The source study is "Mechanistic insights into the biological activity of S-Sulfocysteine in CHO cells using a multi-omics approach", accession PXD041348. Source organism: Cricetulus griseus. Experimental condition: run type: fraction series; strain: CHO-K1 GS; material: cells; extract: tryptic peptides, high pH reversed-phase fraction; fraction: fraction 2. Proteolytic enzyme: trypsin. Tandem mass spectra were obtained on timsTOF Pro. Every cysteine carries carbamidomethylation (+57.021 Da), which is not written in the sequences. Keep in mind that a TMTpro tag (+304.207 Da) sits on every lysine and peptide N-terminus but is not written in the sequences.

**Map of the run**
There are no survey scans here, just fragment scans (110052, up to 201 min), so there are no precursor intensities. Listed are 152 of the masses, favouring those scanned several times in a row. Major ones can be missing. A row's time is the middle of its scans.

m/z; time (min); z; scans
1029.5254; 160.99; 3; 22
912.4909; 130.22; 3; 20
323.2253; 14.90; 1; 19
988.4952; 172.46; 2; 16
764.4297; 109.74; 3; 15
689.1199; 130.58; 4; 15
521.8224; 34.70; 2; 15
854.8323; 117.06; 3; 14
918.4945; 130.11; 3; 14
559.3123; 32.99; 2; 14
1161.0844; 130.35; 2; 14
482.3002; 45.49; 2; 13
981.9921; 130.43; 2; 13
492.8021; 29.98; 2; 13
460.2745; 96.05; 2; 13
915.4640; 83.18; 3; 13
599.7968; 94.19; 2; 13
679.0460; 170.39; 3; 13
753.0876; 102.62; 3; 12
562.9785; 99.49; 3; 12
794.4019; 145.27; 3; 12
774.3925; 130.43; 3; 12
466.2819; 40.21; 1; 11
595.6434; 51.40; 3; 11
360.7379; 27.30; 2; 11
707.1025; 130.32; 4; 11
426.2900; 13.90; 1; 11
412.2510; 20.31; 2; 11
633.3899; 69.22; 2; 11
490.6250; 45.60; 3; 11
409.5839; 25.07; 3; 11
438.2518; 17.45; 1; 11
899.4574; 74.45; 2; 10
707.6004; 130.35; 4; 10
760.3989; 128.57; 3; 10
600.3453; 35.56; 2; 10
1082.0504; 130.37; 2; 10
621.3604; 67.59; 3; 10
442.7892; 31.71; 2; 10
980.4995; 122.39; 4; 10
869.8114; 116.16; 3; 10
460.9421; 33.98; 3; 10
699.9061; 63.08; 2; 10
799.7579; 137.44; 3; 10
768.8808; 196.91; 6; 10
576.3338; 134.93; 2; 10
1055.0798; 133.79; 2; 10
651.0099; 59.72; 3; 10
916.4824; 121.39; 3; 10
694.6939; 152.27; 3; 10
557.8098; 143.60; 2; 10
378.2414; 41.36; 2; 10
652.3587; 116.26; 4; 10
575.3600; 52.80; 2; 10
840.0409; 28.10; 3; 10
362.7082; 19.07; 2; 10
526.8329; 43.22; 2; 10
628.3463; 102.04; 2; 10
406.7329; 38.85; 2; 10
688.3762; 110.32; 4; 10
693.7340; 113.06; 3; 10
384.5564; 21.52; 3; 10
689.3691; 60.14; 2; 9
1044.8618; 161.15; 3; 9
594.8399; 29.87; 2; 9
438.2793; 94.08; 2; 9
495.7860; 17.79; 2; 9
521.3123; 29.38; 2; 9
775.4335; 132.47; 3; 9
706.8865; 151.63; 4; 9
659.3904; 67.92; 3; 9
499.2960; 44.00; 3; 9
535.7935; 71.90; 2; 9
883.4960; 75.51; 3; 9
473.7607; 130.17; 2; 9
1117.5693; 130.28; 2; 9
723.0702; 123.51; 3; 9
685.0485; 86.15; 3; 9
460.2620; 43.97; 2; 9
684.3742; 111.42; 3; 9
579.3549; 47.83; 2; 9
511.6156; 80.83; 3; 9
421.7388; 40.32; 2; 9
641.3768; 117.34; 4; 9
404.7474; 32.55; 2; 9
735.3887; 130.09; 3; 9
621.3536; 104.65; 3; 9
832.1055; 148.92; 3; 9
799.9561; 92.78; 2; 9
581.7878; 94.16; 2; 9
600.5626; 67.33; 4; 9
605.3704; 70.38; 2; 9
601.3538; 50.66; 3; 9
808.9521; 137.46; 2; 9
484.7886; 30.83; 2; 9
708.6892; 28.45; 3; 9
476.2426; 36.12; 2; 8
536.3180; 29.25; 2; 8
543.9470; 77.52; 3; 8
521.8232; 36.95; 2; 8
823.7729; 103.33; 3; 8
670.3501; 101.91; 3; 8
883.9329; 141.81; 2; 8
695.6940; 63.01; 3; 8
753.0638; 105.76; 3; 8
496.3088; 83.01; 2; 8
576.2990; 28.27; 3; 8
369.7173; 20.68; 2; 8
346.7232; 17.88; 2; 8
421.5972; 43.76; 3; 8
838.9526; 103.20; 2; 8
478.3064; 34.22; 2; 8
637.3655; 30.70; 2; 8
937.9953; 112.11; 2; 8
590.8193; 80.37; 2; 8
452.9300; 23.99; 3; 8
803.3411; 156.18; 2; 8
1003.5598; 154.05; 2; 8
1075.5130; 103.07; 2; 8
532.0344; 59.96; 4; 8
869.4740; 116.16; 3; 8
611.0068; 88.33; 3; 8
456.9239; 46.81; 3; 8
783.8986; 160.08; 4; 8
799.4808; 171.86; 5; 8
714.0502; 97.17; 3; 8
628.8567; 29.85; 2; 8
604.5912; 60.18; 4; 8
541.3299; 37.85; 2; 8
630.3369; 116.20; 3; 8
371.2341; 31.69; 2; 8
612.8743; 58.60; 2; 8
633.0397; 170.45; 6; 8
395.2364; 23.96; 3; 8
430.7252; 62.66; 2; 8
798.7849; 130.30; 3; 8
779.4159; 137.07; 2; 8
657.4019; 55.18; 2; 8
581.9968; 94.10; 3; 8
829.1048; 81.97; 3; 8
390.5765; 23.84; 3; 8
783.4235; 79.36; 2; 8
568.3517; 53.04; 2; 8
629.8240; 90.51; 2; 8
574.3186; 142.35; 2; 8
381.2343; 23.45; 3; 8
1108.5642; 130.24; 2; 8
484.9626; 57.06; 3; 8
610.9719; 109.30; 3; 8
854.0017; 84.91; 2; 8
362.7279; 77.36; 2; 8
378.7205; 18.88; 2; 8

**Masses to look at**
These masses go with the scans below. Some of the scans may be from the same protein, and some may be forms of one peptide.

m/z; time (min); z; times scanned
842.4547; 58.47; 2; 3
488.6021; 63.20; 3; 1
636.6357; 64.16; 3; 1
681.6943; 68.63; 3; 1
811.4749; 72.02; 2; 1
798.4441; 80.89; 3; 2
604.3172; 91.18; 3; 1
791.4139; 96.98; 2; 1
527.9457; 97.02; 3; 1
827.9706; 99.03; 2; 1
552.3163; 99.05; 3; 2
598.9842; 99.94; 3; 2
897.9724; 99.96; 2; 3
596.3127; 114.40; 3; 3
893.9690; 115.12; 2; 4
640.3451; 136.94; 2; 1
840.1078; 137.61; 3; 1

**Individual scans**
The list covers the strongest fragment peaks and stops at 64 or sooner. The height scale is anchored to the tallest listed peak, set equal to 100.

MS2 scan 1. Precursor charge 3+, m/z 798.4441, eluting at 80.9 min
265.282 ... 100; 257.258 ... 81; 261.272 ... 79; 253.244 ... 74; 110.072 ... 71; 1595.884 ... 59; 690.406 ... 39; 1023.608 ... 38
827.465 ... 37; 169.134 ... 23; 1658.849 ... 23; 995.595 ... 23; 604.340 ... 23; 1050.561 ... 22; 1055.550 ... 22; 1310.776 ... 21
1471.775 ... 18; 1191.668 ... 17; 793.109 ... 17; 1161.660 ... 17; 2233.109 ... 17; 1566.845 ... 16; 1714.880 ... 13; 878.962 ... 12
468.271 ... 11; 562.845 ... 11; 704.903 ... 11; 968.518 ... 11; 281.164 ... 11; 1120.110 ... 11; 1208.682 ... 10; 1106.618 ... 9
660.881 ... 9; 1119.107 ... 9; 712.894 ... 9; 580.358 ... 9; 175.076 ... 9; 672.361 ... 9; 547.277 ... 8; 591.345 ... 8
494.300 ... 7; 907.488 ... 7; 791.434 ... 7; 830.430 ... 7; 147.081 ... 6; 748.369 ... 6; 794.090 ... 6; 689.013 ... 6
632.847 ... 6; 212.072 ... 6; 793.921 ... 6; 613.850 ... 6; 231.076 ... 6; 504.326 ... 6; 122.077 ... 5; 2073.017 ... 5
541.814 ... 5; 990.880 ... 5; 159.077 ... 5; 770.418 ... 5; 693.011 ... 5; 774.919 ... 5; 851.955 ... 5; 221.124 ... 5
Assigned peaks: imm(H) 110.072; y2 580.358; b3 591.345; b9-H2O++ 604.340; b10-H2O++ 660.881; b4 690.406; y12-H2O++ 774.919; b13-H2O++ 791.434; b5 827.465; b15++ 907.488; y6 968.518; y7 1055.550; b8-H2O 1106.618; y12 1566.845; b14 1714.880
What it could be:
* QGTVHPVTTISSSDVEK, 99%
Protein: Protein mono-ADP-ribosyltransferase PARP12 (Parp12, A0A8C2LU62)

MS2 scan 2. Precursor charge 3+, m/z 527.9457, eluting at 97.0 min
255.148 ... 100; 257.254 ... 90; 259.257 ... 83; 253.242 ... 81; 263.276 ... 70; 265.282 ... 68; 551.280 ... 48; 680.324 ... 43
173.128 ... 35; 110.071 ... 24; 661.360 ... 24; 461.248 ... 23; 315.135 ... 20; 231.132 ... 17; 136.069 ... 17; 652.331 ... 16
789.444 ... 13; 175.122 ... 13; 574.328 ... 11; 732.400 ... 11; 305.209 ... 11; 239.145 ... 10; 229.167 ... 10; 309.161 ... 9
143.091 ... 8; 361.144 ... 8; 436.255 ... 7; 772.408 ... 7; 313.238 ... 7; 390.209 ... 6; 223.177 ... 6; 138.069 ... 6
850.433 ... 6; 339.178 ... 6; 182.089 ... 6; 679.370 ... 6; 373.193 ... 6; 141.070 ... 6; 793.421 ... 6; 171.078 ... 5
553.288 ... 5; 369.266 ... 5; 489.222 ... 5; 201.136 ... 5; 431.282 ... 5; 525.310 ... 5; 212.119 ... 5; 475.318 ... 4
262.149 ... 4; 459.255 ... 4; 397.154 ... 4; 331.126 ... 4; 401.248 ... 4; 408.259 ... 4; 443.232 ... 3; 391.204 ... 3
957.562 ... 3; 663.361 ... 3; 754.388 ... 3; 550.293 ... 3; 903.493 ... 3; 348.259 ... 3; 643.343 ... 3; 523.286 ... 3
Assigned peaks: y1 175.122; y2 262.149; y3 390.209; a1 408.259; b1 436.255; y4-H2O 443.232; y4 461.248; a2 523.286; b2 551.280; y5 574.328; y6-H2O 643.343; a3 652.331; y6 661.360; b3 680.324; y7 732.400; y8-NH3 772.408; b4 793.421; b5 850.433
What it could be:
* MDELGASIAQSR, 99%
Protein: E3 ubiquitin-protein ligase TRIM47 (Trim47, A0A8C2N5G8)

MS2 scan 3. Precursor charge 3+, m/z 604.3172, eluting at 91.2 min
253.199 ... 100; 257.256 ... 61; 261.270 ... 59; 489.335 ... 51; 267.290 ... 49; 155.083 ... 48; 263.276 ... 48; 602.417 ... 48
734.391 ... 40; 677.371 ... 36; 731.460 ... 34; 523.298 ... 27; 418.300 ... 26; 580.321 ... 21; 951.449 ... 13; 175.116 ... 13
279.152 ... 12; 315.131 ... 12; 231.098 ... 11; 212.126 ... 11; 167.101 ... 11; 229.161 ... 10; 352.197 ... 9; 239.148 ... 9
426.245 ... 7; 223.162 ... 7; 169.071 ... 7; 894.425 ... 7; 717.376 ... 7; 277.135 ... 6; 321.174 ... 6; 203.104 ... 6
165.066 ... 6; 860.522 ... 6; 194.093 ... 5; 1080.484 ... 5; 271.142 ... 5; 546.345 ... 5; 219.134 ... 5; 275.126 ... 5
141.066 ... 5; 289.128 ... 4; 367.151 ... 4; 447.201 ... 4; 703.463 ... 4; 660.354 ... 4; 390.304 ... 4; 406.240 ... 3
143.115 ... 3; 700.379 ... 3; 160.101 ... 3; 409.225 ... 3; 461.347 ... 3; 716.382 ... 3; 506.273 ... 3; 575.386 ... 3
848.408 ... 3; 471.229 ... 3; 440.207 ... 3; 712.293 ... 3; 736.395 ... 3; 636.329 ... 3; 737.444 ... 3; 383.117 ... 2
Assigned peaks: y1 175.116; y3-NH3 352.197; a1 390.304; y4-NH3 409.225; b1 418.300; y4 426.245; a2 461.347; b2 489.335; y5-NH3 506.273; y5 523.298; y6 580.321; b3 602.417; y7-NH3 660.354; y7 677.371; a4 703.463; y8-NH3 717.376; b4 731.460; y8 734.391; y9 894.425; y10 951.449; y11 1080.484
What it could be:
* LALEEGCGPGPGPPR, 99%
Protein: E3 ubiquitin-protein ligase TRIM47 (Trim47, A0A8C2N5G8)

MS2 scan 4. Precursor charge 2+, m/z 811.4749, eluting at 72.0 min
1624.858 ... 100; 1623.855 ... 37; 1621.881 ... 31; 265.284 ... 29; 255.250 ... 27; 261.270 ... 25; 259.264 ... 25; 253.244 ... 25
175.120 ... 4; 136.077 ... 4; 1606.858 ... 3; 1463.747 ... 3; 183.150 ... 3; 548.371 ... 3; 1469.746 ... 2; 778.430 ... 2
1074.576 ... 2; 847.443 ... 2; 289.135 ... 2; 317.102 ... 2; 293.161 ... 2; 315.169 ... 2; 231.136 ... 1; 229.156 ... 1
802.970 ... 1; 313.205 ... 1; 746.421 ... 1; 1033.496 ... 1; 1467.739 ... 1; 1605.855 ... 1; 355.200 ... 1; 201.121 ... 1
Assigned peaks: y2 548.371; p-NH3++ 802.970; b7 1074.576
What it could be:
* ALQEAEQPK, 60%
* none of these, 40%
Protein: E3 ubiquitin-protein ligase TRIM47 (Trim47, A0A8C2N5G8), if the peptide is right

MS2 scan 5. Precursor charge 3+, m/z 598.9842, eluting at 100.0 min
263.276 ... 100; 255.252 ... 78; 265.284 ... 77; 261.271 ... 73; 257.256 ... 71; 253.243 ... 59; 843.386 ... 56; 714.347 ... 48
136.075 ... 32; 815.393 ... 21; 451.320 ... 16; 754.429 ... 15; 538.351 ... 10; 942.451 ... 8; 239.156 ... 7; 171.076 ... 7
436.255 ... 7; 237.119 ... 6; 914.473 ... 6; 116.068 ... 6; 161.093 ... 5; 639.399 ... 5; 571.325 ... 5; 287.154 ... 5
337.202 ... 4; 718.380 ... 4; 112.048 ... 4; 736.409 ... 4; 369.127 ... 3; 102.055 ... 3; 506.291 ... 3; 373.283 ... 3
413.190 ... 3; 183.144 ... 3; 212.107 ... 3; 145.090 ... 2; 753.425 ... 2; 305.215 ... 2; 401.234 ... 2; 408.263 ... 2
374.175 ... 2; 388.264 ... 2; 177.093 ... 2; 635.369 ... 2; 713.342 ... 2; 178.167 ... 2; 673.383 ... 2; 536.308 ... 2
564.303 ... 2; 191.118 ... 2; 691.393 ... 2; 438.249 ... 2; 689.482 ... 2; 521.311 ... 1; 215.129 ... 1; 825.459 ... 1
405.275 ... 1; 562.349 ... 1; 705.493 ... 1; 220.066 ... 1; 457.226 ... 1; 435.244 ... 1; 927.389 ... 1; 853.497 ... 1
Assigned peaks: imm(E) 102.055; imm(Y) 136.075; cleaved tag 305.215; a1 408.263; b1 436.255; y1 451.320; y2 538.351; a2 571.325; y3 639.399; b3 714.347; y4-H2O 736.409; y4 754.429; a4 815.393; b4 843.386; y5 853.497; b5 942.451
What it could be:
* MYDEVVDTSK, 99%
Protein: Acetoacetyl-CoA synthetase (Aacs, A0A8C2MQ59)

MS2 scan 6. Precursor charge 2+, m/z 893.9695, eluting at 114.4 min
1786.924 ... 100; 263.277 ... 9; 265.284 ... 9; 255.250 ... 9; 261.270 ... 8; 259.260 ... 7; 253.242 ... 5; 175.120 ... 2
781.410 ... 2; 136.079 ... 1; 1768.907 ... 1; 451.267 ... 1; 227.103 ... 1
Assigned peaks: y1 175.120; y3 451.267; b5 781.410; p 1786.924
What it could be:
* GAFSNPETLDLYR, 90%
Protein: Acetoacetyl-CoA synthetase (Aacs, A0A8C2MQ59)

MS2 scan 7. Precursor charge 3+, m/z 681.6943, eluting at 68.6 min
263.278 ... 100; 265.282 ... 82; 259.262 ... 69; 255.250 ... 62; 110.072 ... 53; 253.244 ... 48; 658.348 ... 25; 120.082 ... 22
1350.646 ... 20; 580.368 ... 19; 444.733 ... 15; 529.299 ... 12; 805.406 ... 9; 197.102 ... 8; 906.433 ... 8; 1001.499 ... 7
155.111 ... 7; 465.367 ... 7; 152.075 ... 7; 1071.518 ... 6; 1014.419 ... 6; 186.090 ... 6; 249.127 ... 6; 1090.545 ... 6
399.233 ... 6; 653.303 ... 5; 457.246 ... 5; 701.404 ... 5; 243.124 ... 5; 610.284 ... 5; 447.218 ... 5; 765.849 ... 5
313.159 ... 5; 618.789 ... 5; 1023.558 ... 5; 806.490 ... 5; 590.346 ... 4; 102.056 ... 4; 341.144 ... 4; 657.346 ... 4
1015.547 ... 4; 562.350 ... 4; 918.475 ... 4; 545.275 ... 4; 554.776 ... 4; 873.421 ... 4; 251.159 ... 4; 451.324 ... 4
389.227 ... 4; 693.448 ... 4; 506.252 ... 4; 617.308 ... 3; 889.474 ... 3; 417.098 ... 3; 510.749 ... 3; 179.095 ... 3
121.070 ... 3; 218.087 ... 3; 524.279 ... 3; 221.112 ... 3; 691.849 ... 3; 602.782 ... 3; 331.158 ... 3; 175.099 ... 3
Assigned peaks: imm(E) 102.056; imm(H) 110.072; imm(F) 120.082; b5-H2O++ 444.733; y1 451.324; b6++ 510.749; b2 529.299; b7-H2O++ 545.275; y2-H2O 562.350; y2 580.368; b8-NH3++ 610.284; b8++ 618.789; b3 658.348; y3 693.448; b4 805.406; y6 1023.558; b9 1350.646
What it could be:
* SHEFTNSENLEK, 99%
Protein: Protein mono-ADP-ribosyltransferase PARP12 (Parp12, A0A8C2LU62)

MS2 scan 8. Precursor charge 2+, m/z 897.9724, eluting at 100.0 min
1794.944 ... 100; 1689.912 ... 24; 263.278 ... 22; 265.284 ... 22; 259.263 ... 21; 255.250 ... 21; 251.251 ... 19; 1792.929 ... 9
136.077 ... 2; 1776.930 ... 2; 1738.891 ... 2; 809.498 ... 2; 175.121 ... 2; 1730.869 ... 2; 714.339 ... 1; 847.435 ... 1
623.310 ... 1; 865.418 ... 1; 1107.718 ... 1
Assigned peaks: imm(Y) 136.077; b3 714.339; p 1794.944
What it could be:
* MYDEVVDTSK, 60%
* none of these, 40%
Protein: Acetoacetyl-CoA synthetase (Aacs, A0A8C2MQ59), if the peptide is right

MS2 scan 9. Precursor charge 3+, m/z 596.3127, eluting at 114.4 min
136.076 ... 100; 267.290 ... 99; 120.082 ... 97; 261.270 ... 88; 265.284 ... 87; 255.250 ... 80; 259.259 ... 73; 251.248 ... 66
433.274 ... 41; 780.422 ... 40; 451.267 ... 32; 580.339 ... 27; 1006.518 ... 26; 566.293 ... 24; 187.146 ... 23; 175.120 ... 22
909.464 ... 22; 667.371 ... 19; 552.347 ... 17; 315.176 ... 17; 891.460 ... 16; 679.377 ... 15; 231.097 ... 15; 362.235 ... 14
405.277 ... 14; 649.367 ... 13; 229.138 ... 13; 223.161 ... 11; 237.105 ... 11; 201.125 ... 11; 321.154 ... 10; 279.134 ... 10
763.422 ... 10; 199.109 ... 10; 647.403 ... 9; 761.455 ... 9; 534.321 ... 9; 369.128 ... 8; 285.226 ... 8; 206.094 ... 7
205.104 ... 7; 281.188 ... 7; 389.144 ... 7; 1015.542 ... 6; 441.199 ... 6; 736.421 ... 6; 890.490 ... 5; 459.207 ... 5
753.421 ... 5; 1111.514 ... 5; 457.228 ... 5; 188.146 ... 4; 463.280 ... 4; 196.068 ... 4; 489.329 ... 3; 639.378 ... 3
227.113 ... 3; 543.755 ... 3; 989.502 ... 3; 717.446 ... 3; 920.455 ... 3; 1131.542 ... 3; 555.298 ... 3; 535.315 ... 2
Assigned peaks: imm(F) 120.082; imm(Y) 136.076; y1 175.120; internal-ET 231.097; y2-NH3 321.154; b1 362.235; a2 405.277; b2 433.274; y3 451.267; internal-ETLD 459.207; a3 552.347; y4 566.293; b3 580.339; a4 639.378; b4-H2O 649.367; b4 667.371; y5 679.377; y6 780.422; y7-H2O 891.460; y7 909.464; b7-H2O 989.502; y8 1006.518
What it could be:
* GAFSNPETLDLYR, 99%
Protein: Acetoacetyl-CoA synthetase (Aacs, A0A8C2MQ59)

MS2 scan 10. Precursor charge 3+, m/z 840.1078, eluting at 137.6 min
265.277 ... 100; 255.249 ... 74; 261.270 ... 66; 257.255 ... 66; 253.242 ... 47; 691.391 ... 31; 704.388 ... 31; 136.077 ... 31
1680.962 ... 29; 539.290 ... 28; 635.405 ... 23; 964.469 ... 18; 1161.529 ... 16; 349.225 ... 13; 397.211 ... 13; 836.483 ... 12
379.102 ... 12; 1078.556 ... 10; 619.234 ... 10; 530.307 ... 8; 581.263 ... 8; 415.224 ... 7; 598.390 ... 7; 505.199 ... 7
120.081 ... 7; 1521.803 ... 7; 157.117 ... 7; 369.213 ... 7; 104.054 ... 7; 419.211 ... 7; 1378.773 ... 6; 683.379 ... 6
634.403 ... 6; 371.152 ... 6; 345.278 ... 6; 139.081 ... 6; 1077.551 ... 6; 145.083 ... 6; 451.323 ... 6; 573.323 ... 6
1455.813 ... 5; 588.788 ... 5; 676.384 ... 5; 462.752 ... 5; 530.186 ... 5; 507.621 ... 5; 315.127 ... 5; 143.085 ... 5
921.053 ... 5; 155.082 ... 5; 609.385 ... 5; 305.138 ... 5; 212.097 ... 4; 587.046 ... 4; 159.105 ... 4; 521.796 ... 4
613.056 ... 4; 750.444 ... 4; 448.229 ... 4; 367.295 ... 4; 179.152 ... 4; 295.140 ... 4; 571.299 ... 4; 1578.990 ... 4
Assigned peaks: imm(M) 104.054; imm(Y) 136.077; y1 451.323; y3 635.405; b4 704.388; y5 836.483; b6 964.469; b7 1077.551
What it could be:
* DLGNMELIEEAYSNPSK, 90%
Protein: Protein mono-ADP-ribosyltransferase PARP12 (Parp12, A0A8C2LU62)

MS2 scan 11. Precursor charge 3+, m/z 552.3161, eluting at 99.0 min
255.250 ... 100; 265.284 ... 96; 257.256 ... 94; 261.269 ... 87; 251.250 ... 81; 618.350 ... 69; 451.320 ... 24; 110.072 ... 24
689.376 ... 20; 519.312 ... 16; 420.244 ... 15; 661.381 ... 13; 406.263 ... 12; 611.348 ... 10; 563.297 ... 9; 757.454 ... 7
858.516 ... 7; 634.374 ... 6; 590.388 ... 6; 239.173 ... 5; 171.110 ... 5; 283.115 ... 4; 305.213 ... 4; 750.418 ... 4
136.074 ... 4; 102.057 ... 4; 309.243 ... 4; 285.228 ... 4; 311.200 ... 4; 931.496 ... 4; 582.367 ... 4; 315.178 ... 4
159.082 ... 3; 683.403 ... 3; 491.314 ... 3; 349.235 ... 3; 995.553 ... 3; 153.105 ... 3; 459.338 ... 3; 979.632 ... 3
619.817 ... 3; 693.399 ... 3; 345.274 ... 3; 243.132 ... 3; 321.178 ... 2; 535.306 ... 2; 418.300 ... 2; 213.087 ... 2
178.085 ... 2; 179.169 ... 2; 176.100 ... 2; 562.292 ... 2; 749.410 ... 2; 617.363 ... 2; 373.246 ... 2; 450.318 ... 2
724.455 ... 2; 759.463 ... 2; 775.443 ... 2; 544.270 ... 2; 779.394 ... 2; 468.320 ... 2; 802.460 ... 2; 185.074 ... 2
Assigned peaks: cleaved tag 305.213; b1 406.263; y1 451.320; y6++ 519.312; y2 611.348; b3 618.350; a4 661.381; b4 689.376; b5 802.460; b6 931.496
What it could be:
* TPDAIELCK, 99%
Protein: Acetyl-coenzyme A transporter 1 (Slc33a1, G3H231)

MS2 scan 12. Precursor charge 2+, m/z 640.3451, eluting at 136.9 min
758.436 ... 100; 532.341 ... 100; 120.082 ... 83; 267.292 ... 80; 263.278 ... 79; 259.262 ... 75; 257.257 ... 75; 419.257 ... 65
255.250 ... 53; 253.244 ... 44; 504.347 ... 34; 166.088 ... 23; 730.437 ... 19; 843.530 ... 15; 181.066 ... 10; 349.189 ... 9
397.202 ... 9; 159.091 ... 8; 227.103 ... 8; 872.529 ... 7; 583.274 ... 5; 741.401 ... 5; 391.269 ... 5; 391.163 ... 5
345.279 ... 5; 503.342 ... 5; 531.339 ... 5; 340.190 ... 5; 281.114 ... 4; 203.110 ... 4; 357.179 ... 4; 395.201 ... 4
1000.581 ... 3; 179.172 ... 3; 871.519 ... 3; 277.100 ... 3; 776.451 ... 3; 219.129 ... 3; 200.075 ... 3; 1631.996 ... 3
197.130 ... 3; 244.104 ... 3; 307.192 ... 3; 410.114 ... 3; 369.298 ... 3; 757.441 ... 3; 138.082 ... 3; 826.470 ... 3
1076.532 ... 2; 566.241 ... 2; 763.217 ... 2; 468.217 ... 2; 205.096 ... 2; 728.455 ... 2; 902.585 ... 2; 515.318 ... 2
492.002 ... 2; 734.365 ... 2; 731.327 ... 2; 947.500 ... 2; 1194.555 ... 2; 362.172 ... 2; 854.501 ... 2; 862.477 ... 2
Assigned peaks: imm(F) 120.082; y1 166.088; internal-PE 227.103; y2 281.114; internal-LQD 357.179; y3-H2O 391.163; b1 419.257; a2 504.347; b2-NH3 515.318; b2 532.341; internal-PELQD 583.274; a4 730.437; y6-NH3 731.327; b4 758.436; a5 843.530; b5-NH3 854.501; b5 871.519
What it could be:
* NIPELQDF, 99%
Protein: Acetoacetyl-CoA synthetase (Aacs, A0A8C2MQ59)

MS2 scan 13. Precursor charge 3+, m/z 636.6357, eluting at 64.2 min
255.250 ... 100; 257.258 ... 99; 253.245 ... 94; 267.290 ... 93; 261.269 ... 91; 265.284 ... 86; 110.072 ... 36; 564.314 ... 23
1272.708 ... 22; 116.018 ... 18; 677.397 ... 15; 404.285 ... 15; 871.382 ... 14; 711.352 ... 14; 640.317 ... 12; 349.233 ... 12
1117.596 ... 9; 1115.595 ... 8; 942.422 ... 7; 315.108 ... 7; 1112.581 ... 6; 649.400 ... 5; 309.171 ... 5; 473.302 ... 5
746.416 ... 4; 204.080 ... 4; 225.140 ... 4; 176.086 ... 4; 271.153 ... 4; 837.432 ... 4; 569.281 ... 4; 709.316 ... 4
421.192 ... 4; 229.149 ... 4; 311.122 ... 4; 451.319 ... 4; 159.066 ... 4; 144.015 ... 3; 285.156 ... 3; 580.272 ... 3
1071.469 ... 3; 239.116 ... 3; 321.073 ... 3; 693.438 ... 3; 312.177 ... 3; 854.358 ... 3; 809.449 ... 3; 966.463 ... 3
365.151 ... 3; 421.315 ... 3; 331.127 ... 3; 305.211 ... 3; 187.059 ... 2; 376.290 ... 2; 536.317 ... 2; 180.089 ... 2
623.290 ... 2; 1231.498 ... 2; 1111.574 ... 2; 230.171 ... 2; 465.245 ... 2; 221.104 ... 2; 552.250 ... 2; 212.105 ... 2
Assigned peaks: imm(H) 110.072; y3-H2O++ 212.105; y2 312.177; a1 376.290; b1 404.285; a2 536.317; y4-NH3 552.250; b2 564.314; y4 569.281; y5-NH3 623.290; y5 640.317; a3 649.400; b3 677.397; y6 711.352; b4 837.432; y7-NH3 854.358; y7 871.382; y8 942.422; b5 966.463; y9 1071.469; y10 1231.498
What it could be:
* VCLCEACAAQEHR, 99%
Protein: E3 ubiquitin-protein ligase TRIM47 (Trim47, A0A8C2N5G8)

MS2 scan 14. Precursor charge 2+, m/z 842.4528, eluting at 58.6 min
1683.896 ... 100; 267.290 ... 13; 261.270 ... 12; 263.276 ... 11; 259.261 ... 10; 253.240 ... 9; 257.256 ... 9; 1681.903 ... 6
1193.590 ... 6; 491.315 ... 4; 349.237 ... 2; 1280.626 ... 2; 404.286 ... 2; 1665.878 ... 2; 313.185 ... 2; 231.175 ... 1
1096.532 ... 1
Assigned peaks: b1 404.286; b2 491.315; y11 1096.532; y12 1193.590; y13 1280.626; p 1683.896
What it could be:
* VSPPPAGPQGTSER, 60%
* none of these, 40%
Protein: Protein mono-ADP-ribosyltransferase PARP12 (Parp12, A0A8C2LU62), if the peptide is right

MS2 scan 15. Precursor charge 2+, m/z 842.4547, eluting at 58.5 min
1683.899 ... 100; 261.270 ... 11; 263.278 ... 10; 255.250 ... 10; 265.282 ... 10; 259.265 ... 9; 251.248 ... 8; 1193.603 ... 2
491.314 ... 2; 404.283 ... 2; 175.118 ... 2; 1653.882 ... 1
Assigned peaks: y1 175.118; b1 404.283; b2 491.314; y12 1193.603; p 1683.899
What it could be:
* VSPPPAGPQGTSER, 60%
* none of these, 40%
Protein: Protein mono-ADP-ribosyltransferase PARP12 (Parp12, A0A8C2LU62), if the peptide is right

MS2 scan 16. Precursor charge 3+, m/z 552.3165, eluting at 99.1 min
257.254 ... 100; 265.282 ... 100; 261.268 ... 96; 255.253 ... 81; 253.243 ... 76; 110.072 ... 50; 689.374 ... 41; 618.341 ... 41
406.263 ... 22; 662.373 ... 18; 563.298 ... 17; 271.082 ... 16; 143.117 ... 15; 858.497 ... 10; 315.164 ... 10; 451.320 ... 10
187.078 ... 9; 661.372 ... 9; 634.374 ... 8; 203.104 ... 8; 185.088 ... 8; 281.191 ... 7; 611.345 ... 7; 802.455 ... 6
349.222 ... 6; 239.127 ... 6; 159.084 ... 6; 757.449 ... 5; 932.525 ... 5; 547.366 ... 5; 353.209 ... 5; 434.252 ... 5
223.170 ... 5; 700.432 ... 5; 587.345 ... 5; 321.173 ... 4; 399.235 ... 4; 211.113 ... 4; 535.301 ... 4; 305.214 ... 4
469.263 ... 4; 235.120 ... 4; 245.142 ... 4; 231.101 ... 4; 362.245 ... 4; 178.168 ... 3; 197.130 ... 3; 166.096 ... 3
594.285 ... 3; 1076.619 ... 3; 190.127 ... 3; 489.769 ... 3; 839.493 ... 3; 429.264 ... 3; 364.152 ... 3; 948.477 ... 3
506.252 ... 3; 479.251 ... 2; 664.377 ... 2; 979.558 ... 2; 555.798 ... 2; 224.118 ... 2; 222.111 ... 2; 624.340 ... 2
Same precursor as scan 11 and at about the same time. Recurring here: that scan's b1, b3, b4, b5, y1 and y2.
Assigned peaks: cleaved tag 305.214; b1 406.263; y1 451.320; y2 611.345; b3 618.341; b4 689.374; b5 802.455
What it could be:
* TPDAIELCK, 85%
* none of these, 15%
Protein: Acetyl-coenzyme A transporter 1 (Slc33a1, G3H231)

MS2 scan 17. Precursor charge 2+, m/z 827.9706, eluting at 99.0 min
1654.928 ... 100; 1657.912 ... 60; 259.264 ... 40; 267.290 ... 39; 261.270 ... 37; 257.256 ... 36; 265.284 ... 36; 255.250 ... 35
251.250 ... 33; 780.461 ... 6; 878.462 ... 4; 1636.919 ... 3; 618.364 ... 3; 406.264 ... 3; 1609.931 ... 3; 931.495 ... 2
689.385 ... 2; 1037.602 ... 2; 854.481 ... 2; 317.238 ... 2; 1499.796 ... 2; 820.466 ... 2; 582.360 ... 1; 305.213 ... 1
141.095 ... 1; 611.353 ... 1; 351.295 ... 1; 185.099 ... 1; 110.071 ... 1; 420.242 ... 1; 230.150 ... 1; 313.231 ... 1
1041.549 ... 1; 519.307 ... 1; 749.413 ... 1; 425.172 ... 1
The same neutral mass as scan 11, at another charge and at about the same time. The peaks in common include scan 11's b1, b4, y2 and y6++.
Assigned peaks: cleaved tag 305.213; b1 406.264; y6++ 519.307; y2 611.353; b4 689.385; y6 1037.602
What it could be:
* TPDAIELCK, 90%
Protein: Acetyl-coenzyme A transporter 1 (Slc33a1, G3H231)

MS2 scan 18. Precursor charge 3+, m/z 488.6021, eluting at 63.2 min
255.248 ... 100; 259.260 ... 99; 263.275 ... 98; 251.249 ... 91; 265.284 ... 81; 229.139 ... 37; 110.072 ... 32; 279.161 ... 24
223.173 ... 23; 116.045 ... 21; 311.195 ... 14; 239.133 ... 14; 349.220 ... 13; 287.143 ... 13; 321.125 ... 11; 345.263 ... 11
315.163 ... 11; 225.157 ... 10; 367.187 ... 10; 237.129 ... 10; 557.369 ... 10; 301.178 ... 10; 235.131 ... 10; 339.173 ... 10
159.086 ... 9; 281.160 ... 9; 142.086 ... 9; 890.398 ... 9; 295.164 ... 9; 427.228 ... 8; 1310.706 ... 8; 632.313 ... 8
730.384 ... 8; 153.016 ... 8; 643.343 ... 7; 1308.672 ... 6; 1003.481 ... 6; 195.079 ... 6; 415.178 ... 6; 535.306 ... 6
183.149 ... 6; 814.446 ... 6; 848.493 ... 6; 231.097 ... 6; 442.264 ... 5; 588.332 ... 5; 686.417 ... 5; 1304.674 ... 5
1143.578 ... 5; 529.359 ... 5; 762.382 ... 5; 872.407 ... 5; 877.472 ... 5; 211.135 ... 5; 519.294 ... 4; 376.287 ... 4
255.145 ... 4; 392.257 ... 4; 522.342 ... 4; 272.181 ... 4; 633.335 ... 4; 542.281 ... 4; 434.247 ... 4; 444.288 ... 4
Assigned peaks: y2-NH3 255.145; y3-NH3 415.178; b2-NH3 557.369; y5 632.313; b3-NH3 686.417; y7-H2O 872.407; y7 890.398; y8 1003.481
What it could be:
* RLEESLCPR, 90%
Protein: E3 ubiquitin-protein ligase TRIM47 (Trim47, A0A8C2N5G8)

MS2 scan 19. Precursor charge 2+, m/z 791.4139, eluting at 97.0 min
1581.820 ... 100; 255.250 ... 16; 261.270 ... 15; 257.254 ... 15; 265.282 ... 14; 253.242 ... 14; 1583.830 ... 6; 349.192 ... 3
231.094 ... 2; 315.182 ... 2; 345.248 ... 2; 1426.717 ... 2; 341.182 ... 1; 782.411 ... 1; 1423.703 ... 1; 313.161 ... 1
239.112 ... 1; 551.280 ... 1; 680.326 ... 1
Assigned peaks: b2 551.280; b3 680.326; p-H2O++ 782.411; p 1581.820
What it could be:
* MDELGASIAQSR, 60%
* none of these, 40%
Protein: E3 ubiquitin-protein ligase TRIM47 (Trim47, A0A8C2N5G8), if the peptide is right

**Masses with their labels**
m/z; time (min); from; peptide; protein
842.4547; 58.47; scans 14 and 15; VSPPPAGPQGTSER (uncertain); Parp12, if the peptide is right
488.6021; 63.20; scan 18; RLEESLCPR; Trim47
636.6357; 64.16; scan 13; VCLCEACAAQEHR; Trim47
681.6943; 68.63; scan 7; SHEFTNSENLEK; Parp12
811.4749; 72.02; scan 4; ALQEAEQPK (uncertain); Trim47, if the peptide is right
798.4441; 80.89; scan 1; QGTVHPVTTISSSDVEK; Parp12
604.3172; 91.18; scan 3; LALEEGCGPGPGPPR; Trim47
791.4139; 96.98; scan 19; MDELGASIAQSR (uncertain); Trim47, if the peptide is right
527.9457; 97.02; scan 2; MDELGASIAQSR; Trim47
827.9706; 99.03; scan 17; TPDAIELCK; Slc33a1
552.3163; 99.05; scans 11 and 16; TPDAIELCK; Slc33a1
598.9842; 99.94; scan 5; MYDEVVDTSK; Aacs
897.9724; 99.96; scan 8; MYDEVVDTSK (uncertain); Aacs, if the peptide is right
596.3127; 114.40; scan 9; GAFSNPETLDLYR; Aacs
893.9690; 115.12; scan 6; GAFSNPETLDLYR; Aacs
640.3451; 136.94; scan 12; NIPELQDF; Aacs
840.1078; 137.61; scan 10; DLGNMELIEEAYSNPSK; Parp12

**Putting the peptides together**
- Scans 1, 7 and 10: 3 peptides of Protein mono-ADP-ribosyltransferase PARP12 (Parp12, A0A8C2LU62). These scans cover residues 223-234, 337-353 and 420-436 of its 727 residues. Scans 14 and 15 may belong here too.
- Scans 2, 3, 13 and 18: 4 peptides of E3 ubiquitin-protein ligase TRIM47 (Trim47, A0A8C2N5G8). These scans cover residues 179-187, 201-213, 242-253 and 344-358 of its 641 residues. Scans 4 and 19 may belong here too.
- Scans 5, 6, 9 and 12: 3 peptides of Acetoacetyl-CoA synthetase (Aacs, A0A8C2MQ59). These scans cover residues 76-85 and 652-672 of its 672 residues. Scan 8 may belong here too.